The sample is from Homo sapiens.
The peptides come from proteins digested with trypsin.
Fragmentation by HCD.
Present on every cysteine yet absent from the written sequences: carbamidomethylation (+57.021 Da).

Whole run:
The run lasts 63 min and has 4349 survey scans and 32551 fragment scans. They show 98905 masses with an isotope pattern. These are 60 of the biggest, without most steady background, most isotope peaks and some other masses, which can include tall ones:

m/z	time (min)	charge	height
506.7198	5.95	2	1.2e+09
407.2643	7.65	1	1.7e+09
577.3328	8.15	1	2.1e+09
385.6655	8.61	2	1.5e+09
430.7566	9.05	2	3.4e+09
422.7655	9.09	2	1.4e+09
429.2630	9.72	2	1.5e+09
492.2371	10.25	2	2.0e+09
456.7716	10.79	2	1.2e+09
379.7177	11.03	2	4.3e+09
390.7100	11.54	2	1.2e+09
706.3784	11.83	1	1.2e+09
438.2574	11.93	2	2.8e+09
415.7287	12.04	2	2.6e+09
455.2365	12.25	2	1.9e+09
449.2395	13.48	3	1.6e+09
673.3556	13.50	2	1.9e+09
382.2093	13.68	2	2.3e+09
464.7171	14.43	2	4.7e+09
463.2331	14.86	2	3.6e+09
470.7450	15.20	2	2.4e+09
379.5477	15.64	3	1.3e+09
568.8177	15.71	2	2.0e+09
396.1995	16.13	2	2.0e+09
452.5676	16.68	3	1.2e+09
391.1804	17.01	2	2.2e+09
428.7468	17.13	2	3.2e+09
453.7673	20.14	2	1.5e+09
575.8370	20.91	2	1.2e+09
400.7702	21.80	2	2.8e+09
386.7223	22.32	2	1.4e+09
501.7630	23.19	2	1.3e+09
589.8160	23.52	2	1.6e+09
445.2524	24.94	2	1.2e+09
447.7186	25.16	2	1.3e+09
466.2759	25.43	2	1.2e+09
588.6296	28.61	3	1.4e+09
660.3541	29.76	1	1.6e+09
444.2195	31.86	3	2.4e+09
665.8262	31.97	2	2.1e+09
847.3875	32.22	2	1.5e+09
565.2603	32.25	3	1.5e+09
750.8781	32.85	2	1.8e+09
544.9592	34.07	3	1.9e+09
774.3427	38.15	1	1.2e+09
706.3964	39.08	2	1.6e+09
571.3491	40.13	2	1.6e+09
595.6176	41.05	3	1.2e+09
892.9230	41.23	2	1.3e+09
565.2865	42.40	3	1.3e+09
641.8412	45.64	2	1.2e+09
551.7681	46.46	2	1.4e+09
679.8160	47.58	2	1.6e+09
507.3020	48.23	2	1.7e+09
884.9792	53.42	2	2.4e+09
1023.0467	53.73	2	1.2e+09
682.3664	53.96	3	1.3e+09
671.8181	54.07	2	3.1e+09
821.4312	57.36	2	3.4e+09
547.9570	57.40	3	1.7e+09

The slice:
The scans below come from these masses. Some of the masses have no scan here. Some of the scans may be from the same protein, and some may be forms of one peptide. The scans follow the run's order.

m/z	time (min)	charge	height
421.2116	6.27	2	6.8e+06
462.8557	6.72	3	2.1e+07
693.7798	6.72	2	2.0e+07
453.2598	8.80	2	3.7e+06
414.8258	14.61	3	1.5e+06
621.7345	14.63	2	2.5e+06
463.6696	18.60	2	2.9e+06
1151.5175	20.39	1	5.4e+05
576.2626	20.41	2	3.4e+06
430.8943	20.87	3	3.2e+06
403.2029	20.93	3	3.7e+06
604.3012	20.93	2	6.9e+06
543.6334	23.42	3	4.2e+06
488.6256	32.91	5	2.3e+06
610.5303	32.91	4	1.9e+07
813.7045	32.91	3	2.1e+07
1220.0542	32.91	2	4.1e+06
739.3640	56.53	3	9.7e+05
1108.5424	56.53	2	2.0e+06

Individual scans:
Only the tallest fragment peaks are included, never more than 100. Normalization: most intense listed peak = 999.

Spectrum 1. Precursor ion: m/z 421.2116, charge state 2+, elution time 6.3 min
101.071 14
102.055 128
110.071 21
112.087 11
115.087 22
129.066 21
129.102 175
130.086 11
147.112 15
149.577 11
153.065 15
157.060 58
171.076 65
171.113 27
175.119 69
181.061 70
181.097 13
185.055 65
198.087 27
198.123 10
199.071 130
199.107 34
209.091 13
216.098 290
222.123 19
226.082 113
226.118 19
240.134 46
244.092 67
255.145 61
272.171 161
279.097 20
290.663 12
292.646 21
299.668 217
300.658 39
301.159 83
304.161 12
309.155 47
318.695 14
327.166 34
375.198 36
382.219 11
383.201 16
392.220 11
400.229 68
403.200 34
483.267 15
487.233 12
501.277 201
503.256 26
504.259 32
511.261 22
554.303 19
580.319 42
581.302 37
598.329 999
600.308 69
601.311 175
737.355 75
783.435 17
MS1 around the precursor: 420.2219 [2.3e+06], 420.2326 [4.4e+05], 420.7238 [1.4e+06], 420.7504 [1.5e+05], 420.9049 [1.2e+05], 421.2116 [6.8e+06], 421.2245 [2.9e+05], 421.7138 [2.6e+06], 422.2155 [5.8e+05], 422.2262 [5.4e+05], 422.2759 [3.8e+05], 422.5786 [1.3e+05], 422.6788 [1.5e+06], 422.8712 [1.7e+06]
Top hit: NEPTQPR
Reliability: 99%
Competing matches: none close
Source protein: PDZ and LIM domain protein 3 (PDLIM3, Q53GG5)
Annotated peaks: Imm-Q (101.071), Imm-E (102.055), Imm-R-NH3 (112.087), int PT-CO (171.113), y1 (175.119), int PT-H2O (181.097), int QP-CO (198.123), int PT (199.107), a2 (216.098), b2-H2O (226.082), int QP (226.118), b2 (244.092), y2-NH3 (255.145), y2 (272.171), y5-H2O²⁺ (290.663), y5²⁺ (299.668), int PTQ-H2O (309.155), int PTQ (327.166), y3-H2O (382.219), y3-NH3 (383.201), y3 (400.229), y4-H2O (483.267), y4 (501.277), y5-H2O (580.319), y5-NH3 (581.302), y5 (598.329)

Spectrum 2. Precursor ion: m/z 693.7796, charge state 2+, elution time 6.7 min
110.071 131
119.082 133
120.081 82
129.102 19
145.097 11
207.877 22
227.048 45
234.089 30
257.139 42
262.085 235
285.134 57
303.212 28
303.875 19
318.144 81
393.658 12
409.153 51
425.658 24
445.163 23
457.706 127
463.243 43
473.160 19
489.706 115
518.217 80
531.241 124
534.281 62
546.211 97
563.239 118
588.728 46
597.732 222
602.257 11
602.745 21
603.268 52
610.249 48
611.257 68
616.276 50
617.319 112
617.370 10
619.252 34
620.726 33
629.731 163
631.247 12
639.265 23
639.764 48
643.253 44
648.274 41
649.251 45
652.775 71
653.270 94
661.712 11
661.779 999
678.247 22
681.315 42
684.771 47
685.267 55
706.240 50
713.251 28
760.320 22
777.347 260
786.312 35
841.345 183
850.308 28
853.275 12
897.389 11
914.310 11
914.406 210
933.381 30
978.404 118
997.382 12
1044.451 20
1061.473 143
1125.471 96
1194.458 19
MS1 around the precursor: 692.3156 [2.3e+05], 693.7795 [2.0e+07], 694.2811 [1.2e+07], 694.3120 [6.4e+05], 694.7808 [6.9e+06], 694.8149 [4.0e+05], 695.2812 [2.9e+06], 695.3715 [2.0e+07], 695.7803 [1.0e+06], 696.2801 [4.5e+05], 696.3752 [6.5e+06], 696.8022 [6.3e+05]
Top hit: TCFHCM[+15.9949]ACRK
Reliability: 99%
Competing matches: none close
Source protein: Cysteine and glycine-rich protein 3 (CSRP3, P50461)
Annotated peaks: Imm-H (110.071), Imm-F (120.081), y1-H2O (129.102), a2 (234.089), b2 (262.085), y2 (303.212), b3 (409.153), int CFH (445.163), y7-CH4SO²⁺ (457.706), y3 (463.243), y7²⁺ (489.706), a4 (518.217), y8-CH4SO²⁺ (531.241), y4 (534.281), b4 (546.211), y8²⁺ (563.239), y9-CH4SO²⁺ (611.257), y5-CH4SO (617.319), b9²⁺ (620.726), y9²⁺ (643.253), parent-CH4SO²⁺ (661.779), a5 (678.247), y5 (681.315), parent-H2O²⁺ (684.771), parent-NH3²⁺ (685.267), b5 (706.240), y6-CH4SO (777.347), y6 (841.345), b6 (853.275), y7-CH4SO (914.406), y7 (978.404), y8-CH4SO (1061.473), y8 (1125.471)

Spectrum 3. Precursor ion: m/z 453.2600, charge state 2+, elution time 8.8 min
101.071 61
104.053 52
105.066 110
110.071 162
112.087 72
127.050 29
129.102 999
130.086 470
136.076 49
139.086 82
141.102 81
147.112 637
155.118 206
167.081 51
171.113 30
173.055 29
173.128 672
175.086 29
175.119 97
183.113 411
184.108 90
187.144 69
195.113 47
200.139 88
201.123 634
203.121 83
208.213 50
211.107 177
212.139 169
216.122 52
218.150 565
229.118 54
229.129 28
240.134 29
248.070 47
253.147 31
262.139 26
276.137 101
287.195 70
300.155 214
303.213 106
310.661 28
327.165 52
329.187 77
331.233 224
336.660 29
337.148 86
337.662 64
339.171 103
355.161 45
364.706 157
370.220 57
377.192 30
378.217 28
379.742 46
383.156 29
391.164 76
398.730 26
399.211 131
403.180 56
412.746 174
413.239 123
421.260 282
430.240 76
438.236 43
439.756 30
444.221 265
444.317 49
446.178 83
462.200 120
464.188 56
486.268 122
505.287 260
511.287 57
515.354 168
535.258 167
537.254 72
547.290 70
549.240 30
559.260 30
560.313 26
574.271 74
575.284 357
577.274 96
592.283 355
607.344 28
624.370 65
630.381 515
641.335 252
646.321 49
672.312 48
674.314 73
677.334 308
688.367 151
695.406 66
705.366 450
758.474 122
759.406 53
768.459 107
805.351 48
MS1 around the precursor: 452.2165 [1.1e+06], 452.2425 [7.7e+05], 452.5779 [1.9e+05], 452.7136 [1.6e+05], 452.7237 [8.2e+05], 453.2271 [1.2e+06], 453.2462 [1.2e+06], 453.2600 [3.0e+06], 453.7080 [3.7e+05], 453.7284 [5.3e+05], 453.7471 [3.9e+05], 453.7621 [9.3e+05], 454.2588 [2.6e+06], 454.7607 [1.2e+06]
Top hit: M[+15.9949]KDAIIAK
Reliability: 99%
Competing matches: none close
Source protein: Programmed cell death 6-interacting protein (PDCD6IP, Q8WUM4)
Annotated peaks: Imm-M (104.053), y1-H2O (129.102), y1-NH3 (130.086), y1 (147.112), y2-H2O (200.139), y2-NH3 (201.123), b2-CH4SO (212.139), y2 (218.150), b2 (276.137), int DAI (300.155), b3-CH4SO (327.165), y3 (331.233), y7²⁺ (379.742), b3 (391.164), int DAII (413.239), parent-CH4SO²⁺ (421.260), y4 (444.317), b4 (462.200), b5-CH4SO (511.287), y5 (515.354), a5 (547.290), b5 (575.284), b6-CH4SO (624.370), y6 (630.381), b6 (688.367), b7-CH4SO (695.406), y7 (758.474), b7 (759.406)

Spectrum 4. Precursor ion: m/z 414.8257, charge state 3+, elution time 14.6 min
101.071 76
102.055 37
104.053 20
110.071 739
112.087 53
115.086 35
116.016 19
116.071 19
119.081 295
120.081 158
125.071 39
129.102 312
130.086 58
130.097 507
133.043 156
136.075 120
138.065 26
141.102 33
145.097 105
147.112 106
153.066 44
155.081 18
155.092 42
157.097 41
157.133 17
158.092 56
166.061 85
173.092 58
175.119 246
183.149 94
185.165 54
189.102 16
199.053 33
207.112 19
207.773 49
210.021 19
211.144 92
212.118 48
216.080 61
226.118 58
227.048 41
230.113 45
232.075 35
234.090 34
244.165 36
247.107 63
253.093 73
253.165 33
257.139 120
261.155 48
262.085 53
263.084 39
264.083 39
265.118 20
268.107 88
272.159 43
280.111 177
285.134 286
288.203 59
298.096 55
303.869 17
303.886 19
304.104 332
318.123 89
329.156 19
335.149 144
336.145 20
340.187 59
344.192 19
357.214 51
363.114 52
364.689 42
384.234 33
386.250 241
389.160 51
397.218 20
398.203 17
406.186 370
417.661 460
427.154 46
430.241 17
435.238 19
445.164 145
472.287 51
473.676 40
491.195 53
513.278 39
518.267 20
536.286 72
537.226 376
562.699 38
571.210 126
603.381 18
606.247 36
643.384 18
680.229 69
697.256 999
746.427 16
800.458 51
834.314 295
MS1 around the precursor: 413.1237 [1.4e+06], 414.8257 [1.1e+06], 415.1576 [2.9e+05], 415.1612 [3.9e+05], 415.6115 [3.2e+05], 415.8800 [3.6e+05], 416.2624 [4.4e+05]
Relative to scan 2, the neutral mass is about 144.09 Da lighter. The peaks in common include that scan's b2. Moved by the same mass, divided by the ion's charge: that scan's y5 to 537.226 (y4 here), y6 to 697.256 (y5 here), y7 to 834.314 (y6 here), y7²⁺ to 417.661 (y6²⁺ here), y8²⁺ to 491.195 (y7²⁺ here).
Top hit: TCFHCMACR
Reliability: 99%
Competing matches: none close
Source protein: Cysteine and glycine-rich protein 3 (CSRP3, P50461)
Annotated peaks: Imm-M (104.053), Imm-H (110.071), Imm-R-NH3 (112.087), Imm-F (120.081), Imm-C(cam) (133.043), y1-NH3 (158.092), y1 (175.119), int AC (232.075), a2 (234.090), int FH-CO (257.139), b2 (262.085), int FH (285.134), int HC (298.096), y2-NH3 (318.123), y2 (335.149), int CMA (363.114), y3-NH3 (389.160), y3 (406.186), y6²⁺ (417.661), int CFH (445.164), y7²⁺ (491.195), y4 (537.226), y8-NH3²⁺ (562.699), y8²⁺ (571.210), y5-NH3 (680.229), y5 (697.256), y6 (834.314)

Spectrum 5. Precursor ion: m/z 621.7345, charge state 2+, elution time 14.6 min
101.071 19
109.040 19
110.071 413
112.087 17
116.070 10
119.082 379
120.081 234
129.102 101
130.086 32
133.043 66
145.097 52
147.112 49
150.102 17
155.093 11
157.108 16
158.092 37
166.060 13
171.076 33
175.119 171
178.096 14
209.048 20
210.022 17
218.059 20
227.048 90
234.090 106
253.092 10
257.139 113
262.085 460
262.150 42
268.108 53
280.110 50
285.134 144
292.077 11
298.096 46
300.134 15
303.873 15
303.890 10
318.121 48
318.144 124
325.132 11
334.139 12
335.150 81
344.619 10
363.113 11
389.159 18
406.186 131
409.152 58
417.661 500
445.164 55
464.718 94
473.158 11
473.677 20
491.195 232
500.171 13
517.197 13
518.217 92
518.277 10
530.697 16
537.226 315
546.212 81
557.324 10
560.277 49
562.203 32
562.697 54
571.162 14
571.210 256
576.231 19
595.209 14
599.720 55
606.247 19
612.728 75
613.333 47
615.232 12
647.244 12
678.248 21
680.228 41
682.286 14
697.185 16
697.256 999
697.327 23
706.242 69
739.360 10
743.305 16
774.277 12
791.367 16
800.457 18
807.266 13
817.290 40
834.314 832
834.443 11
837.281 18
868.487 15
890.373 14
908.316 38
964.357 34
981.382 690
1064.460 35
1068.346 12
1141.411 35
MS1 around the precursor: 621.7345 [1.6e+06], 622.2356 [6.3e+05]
The same neutral mass as scan 4, at another charge and at about the same time. Recurring here: that scan's y2, y3, y4, y5, y6, y6²⁺, y7²⁺ and y8²⁺.
Top hit: TCFHCMACR
Reliability: 99%
Competing matches: none close
Source protein: Cysteine and glycine-rich protein 3 (CSRP3, P50461)
Annotated peaks: Imm-H (110.071), Imm-R-NH3 (112.087), Imm-F (120.081), Imm-C(cam) (133.043), y1-H2O (157.108), y1-NH3 (158.092), y1 (175.119), a2 (234.090), int FH-CO (257.139), b2 (262.085), int FH (285.134), int CM (292.077), int HC (298.096), y2-NH3 (318.121), y2 (335.150), b5-H2O²⁺ (344.619), int CMA (363.113), y3-NH3 (389.159), y3 (406.186), b3 (409.152), y6²⁺ (417.661), int CFH (445.164), y7²⁺ (491.195), int HCMA (500.171), a4 (518.217), y4 (537.226), b4 (546.212), y8-NH3²⁺ (562.697), y8²⁺ (571.210), parent-H2O²⁺ (612.728), a5 (678.248), y5-NH3 (680.228), y5 (697.256), b5 (706.242), y6-NH3 (817.290), y6 (834.314), b6 (837.281), b7 (908.316), y7-NH3 (964.357), y7 (981.382), b8 (1068.346), y8 (1141.411)

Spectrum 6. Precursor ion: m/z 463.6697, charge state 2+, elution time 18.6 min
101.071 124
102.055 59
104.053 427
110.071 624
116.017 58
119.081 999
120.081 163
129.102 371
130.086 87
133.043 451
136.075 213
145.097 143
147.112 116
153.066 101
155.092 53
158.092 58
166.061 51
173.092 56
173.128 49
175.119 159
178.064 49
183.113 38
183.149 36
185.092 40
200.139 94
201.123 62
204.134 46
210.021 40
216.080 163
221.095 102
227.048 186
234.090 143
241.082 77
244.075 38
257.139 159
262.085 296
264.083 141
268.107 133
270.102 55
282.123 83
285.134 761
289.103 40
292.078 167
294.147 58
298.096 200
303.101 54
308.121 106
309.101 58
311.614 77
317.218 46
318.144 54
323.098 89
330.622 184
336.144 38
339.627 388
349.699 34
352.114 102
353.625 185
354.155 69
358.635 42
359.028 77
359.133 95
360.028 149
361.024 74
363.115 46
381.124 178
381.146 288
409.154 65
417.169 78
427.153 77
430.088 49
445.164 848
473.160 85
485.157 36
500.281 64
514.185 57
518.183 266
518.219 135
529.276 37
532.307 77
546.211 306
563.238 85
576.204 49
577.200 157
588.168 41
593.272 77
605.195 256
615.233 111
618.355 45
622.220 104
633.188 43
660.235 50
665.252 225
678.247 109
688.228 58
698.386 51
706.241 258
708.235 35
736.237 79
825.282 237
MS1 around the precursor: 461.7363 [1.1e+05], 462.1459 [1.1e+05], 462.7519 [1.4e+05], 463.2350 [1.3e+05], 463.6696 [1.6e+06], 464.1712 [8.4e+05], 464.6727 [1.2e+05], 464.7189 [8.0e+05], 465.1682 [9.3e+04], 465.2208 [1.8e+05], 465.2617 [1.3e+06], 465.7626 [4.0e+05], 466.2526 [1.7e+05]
Against scan 5, the neutral mass is about 316.13 Da lighter. The peaks in common include that scan's b2, b3, b4 and b5. Shifted by that mass: scan 5's y4 to 221.095 (y2 here), y5 to 381.124 (y3 here), y6 to 518.183 (y4 here), y7 to 665.252 (y5 here), y8 to 825.282 (y6 here).
Top hit: TCFHCMA
Reliability: 95%
Competing matches: none close
Source protein: Cysteine and glycine-rich protein 3 (CSRP3, P50461)
Annotated peaks: Imm-M (104.053), Imm-H (110.071), Imm-F (120.081), Imm-C(cam) (133.043), y2 (221.095), a2 (234.090), b2-H2O (244.075), b2 (262.085), b5²⁺ (353.625), y3-H2O (363.115), y3 (381.124), b3 (409.154), int CFH (445.164), y4 (518.183), a4 (518.219), b4 (546.211), int FHCM (576.204), int CFHC (605.195), y5 (665.252), a5 (678.247), b5-H2O (688.228), b5 (706.241), y6 (825.282)

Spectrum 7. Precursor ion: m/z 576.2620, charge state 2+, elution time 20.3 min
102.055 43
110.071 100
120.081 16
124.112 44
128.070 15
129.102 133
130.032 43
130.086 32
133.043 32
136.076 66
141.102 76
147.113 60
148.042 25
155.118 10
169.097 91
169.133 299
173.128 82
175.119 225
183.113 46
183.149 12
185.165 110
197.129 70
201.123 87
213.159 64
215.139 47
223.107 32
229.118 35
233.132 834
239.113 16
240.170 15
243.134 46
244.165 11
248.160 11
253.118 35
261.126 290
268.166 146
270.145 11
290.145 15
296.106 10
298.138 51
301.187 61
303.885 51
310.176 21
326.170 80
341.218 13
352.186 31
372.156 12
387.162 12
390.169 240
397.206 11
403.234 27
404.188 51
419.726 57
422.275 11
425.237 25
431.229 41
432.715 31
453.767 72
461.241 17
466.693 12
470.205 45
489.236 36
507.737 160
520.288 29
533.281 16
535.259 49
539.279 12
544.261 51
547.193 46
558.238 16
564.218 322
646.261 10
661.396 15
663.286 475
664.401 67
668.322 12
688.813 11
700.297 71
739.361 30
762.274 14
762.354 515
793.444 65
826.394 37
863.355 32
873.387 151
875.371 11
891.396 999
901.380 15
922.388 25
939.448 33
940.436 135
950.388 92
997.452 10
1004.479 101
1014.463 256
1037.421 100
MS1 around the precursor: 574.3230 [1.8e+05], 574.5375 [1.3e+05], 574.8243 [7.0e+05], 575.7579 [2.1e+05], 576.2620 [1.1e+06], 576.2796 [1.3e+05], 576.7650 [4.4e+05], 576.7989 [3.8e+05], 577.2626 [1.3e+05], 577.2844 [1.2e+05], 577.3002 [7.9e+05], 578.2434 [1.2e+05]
Top hit: M[+15.9949]IEVVCNDR
Reliability: 99%
Competing matches: none close
Source protein: Ubiquitin-like protein 5 (UBL5, Q9BZL1)
Annotated peaks: Imm-E (102.055), Imm-C(cam) (133.043), y1 (175.119), b2-CH4SO (197.129), int EV-CO (201.123), int IE-CO (215.139), int EV (229.118), a2 (233.132), int IE (243.134), b2 (261.126), y2 (290.145), b3-CH4SO (326.170), b3-H2O (372.156), y3-NH3 (387.162), b3 (390.169), y3 (404.188), b4-CH4SO (425.237), a4 (461.241), b4 (489.236), parent-CH4SO²⁺ (544.261), y4-NH3 (547.193), y4 (564.218), y5-NH3 (646.261), y5 (663.286), y6 (762.354), y7-H2O (873.387), y7 (891.396), y8 (1004.479)

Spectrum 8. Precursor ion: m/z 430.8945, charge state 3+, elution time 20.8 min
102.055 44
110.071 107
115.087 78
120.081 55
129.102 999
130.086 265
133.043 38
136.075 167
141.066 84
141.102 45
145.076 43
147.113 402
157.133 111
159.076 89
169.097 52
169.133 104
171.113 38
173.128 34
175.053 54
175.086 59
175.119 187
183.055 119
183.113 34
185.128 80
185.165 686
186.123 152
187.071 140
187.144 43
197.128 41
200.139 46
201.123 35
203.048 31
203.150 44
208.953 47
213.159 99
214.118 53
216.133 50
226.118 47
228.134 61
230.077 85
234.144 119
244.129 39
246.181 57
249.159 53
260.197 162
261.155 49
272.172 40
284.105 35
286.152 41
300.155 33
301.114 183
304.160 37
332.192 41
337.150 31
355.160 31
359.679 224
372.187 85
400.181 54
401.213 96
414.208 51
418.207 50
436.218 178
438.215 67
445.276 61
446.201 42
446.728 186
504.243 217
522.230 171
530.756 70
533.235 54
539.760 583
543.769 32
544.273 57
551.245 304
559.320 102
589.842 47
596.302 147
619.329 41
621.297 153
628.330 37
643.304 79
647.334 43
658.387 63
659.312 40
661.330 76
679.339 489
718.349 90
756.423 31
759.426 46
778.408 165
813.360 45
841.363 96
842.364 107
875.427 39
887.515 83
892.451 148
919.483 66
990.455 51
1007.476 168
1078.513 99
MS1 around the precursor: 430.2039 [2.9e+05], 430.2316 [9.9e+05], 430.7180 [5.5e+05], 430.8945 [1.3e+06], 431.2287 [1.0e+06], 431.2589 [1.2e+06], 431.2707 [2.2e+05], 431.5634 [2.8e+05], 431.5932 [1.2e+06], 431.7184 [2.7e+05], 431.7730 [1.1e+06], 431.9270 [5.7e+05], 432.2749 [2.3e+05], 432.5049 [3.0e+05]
Top hit: unknown

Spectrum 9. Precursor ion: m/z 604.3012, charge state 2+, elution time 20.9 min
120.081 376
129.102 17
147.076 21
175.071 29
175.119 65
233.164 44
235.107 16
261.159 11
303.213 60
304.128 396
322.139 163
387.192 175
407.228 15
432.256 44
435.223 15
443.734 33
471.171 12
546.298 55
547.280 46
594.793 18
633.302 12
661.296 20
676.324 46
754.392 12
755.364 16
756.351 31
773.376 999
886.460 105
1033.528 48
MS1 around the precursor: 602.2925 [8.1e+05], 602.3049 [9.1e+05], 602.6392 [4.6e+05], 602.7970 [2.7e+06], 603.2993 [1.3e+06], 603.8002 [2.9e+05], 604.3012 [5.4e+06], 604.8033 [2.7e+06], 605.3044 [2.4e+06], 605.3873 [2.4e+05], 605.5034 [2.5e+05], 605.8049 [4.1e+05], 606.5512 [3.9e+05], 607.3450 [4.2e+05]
Top hit: SSFLPEDEKR
Reliability: 99%
Competing matches: none close
Source protein: Adenosine deaminase (ADA, P00813)
Annotated peaks: Imm-F (120.081), a2 (147.076), b2 (175.071), y1 (175.119), int FL-CO (233.164), int SF (235.107), int FL (261.159), y2 (303.213), b3-H2O (304.128), b3 (322.139), y6²⁺ (387.192), a4 (407.228), y3 (432.256), b4 (435.223), y7²⁺ (443.734), int PEDE (471.171), y4 (547.280), y5 (676.324), y6-H2O (755.364), y6-NH3 (756.351), y6 (773.376), y7 (886.460), y8 (1033.528)

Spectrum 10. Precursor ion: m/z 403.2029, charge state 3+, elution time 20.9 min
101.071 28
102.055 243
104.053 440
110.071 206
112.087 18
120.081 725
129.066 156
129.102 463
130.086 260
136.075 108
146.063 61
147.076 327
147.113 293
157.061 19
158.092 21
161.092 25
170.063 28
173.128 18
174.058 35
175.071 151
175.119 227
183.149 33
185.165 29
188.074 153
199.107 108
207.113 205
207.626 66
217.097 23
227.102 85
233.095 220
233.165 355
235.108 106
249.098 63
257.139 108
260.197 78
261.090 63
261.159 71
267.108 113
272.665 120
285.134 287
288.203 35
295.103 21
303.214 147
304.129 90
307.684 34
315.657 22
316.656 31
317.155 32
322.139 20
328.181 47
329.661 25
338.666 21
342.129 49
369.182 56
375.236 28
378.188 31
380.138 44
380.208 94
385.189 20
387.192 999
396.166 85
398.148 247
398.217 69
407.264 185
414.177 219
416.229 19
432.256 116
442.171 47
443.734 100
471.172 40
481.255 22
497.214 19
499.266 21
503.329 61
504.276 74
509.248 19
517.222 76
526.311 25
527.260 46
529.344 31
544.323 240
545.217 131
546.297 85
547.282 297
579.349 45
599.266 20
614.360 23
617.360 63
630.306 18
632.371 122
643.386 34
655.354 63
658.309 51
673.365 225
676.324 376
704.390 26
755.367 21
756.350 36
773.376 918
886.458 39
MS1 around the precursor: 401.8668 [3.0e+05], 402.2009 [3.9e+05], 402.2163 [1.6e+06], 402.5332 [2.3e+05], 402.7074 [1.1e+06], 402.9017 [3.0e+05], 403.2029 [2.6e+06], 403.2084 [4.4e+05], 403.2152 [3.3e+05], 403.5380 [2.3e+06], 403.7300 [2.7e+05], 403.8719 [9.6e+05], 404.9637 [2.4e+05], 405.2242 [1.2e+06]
Same neutral mass as scan 9, in a different charge state and at about the same time. Recurring here: that scan's y2, y3, y4, y5, y6, y6²⁺, y7 and y7²⁺.
Top hit: SSFLPEDEKR
Reliability: 99%
Competing matches: none close
Source protein: Adenosine deaminase (ADA, P00813)
Annotated peaks: Imm-E (102.055), Imm-R-NH3 (112.087), Imm-F (120.081), a2 (147.076), b2-H2O (157.061), y1-NH3 (158.092), b2 (175.071), y1 (175.119), y3-H2O²⁺ (207.626), y2 (303.214), b3-H2O (304.129), b3 (322.139), y5-H2O²⁺ (329.661), y5²⁺ (338.666), int PED (342.129), y6-H2O²⁺ (378.188), y6²⁺ (387.192), y3 (432.256), y7²⁺ (443.734), int PEDE (471.172), y4 (547.282), int PEDEK (599.266), y5-H2O (658.309), y5 (676.324), y6-H2O (755.367), y6-NH3 (756.350), y6 (773.376), y7 (886.458)

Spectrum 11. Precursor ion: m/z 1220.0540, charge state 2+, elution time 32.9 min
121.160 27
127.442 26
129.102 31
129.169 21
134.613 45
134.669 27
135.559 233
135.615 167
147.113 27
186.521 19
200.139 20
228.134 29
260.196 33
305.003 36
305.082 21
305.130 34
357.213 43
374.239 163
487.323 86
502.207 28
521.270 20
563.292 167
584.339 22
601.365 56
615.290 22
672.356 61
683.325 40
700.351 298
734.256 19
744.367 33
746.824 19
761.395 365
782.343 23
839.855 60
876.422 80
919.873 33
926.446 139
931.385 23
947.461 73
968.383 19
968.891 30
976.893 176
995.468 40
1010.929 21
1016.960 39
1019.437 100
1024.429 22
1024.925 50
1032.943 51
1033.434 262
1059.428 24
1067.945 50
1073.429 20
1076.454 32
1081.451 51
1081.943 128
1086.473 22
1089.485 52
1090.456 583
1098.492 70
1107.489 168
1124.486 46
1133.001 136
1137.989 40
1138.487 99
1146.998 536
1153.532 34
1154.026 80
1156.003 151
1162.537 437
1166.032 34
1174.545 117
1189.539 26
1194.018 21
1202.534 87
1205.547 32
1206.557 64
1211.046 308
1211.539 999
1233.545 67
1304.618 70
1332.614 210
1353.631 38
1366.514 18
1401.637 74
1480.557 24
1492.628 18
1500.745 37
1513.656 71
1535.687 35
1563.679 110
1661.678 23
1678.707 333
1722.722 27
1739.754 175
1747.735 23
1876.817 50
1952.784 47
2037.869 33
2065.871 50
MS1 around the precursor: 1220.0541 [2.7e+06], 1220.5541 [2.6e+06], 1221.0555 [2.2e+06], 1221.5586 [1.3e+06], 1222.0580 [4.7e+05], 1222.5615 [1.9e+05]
Top hit: DKYRHPECFVCADCNLNLK
Reliability: 99%
Competing matches: none close
Source protein: PDZ and LIM domain protein 3 (PDLIM3, Q53GG5)
Annotated peaks: y1-H2O (129.102), y1 (147.113), int NL-CO (200.139), int NL (228.134), y2 (260.196), y3-NH3 (357.213), y3 (374.239), y4 (487.323), int CNLN (502.207), b4 (563.292), y5-NH3 (584.339), y5 (601.365), a5 (672.356), b5-NH3 (683.325), b5 (700.351), y6-NH3 (744.367), b11²⁺ (746.824), y6 (761.395), b12²⁺ (782.343), b13²⁺ (839.855), y7 (876.422), b14²⁺ (919.873), b7 (926.446), y8 (947.461), b15-NH3²⁺ (968.383), b15-NH3²⁺ iso1 (968.891), b15²⁺ (976.893), y16²⁺ (1016.960), b16-H2O²⁺ (1024.429), b16-NH3²⁺ (1024.925), b16²⁺ (1033.434), b17-H2O²⁺ (1081.451), b17-NH3²⁺ (1081.943), b8 (1086.473), y9-H2O (1089.485), b17²⁺ (1090.456), y17²⁺ (1098.492), y9 (1107.489), b18-H2O²⁺ (1137.989), b18-NH3²⁺ (1138.487), b18²⁺ (1146.998), y18-H2O²⁺ (1153.532), y18-NH3²⁺ (1154.026), y18²⁺ (1162.537), y10-NH3 (1189.539), a9 (1205.547), y10 (1206.557), parent-H2O²⁺ (1211.046), parent-NH3²⁺ (1211.539), b9 (1233.545), a10 (1304.618), b10 (1332.614), y11 (1353.631), y12 (1513.656), a12 (1535.687), b12 (1563.679), b13-NH3 (1661.678), b13 (1678.707), y14-NH3 (1722.722), y14 (1739.754), y15 (1876.817), b15 (1952.784), a16 (2037.869), b16 (2065.871)

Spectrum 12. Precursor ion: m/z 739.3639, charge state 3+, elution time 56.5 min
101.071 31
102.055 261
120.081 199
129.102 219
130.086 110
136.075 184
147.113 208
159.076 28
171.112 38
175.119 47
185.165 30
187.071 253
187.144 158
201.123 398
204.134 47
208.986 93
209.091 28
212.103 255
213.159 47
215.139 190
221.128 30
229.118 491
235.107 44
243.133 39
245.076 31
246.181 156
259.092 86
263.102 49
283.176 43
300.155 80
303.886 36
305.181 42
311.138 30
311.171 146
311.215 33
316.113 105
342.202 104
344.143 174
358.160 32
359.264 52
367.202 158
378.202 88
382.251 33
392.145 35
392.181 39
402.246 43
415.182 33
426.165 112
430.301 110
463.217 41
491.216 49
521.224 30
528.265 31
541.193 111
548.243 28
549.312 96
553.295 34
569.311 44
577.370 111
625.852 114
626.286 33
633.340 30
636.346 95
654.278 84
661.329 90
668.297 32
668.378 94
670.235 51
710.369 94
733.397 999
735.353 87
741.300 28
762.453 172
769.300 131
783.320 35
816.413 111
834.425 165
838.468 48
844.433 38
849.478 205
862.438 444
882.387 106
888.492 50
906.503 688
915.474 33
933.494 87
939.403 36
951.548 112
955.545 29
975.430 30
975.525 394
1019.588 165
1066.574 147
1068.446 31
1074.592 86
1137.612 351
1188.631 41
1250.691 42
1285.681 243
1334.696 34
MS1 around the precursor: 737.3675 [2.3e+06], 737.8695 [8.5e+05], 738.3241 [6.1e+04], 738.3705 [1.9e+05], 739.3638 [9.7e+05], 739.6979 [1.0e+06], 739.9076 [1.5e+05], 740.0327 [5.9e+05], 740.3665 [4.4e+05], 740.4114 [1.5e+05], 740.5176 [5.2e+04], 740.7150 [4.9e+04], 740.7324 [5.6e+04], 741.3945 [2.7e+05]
Top hit: VEDFYDIGEELGSGQFAIVK
Reliability: 99%
Competing matches: none close
Source protein: Death-associated protein kinase 2 (DAPK2, Q9UIK4)
Annotated peaks: Imm-Q (101.071), Imm-E (102.055), Imm-F (120.081), y1-H2O (129.102), y1-NH3 (130.086), Imm-Y (136.075), y1 (147.113), a2 (201.123), b2 (229.118), y2 (246.181), int IGE (300.155), int GEE (316.113), b3 (344.143), y3 (359.264), int EDF (392.145), int YDI (392.181), int DIGE (415.182), int DFY (426.165), y4 (430.301), a4 (463.217), b4 (491.216), int DFYD (541.193), y5 (577.370), a5 (626.286), b5 (654.278), y7 (762.453), b6 (769.300), y8 (849.478), b7 (882.387), y9-H2O (888.492), y9 (906.503), b8 (939.403), y10 (1019.588), b9 (1068.446), y13 (1334.696)

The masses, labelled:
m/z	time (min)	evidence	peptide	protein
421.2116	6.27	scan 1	NEPTQPR	PDLIM3
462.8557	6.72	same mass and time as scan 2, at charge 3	TCFHCM[+15.9949]ACRK	CSRP3
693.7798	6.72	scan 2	TCFHCM[+15.9949]ACRK	CSRP3
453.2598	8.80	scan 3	M[+15.9949]KDAIIAK	PDCD6IP
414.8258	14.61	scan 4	TCFHCMACR	CSRP3
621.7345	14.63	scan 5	TCFHCMACR	CSRP3
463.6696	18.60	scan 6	TCFHCMA	CSRP3
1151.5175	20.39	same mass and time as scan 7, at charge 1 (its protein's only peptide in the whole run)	M[+15.9949]IEVVCNDR	UBL5 (rests on one peptide)
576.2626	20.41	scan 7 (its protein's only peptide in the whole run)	M[+15.9949]IEVVCNDR	UBL5 (rests on one peptide)
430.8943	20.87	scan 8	unknown	-
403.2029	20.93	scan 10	SSFLPEDEKR	ADA
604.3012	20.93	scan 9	SSFLPEDEKR	ADA
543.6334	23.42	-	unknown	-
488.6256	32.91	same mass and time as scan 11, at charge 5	DKYRHPECFVCADCNLNLK	PDLIM3
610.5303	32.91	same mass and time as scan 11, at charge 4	DKYRHPECFVCADCNLNLK	PDLIM3
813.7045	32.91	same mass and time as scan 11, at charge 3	DKYRHPECFVCADCNLNLK	PDLIM3
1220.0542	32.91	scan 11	DKYRHPECFVCADCNLNLK	PDLIM3
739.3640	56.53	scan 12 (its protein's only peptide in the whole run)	VEDFYDIGEELGSGQFAIVK	DAPK2 (rests on one peptide)
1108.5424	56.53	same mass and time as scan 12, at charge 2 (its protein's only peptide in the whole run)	VEDFYDIGEELGSGQFAIVK	DAPK2 (rests on one peptide)

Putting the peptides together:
- Scans 1 and 11: 2 peptides of PDZ and LIM domain protein 3 (PDLIM3, Q53GG5). These scans cover residues 242-248 and 310-328 of its 364 residues.
- Scans 2, 4, 5 and 6: 3 peptides of Cysteine and glycine-rich protein 3 (CSRP3, P50461). These scans cover residues 33-42 of its 194 residues.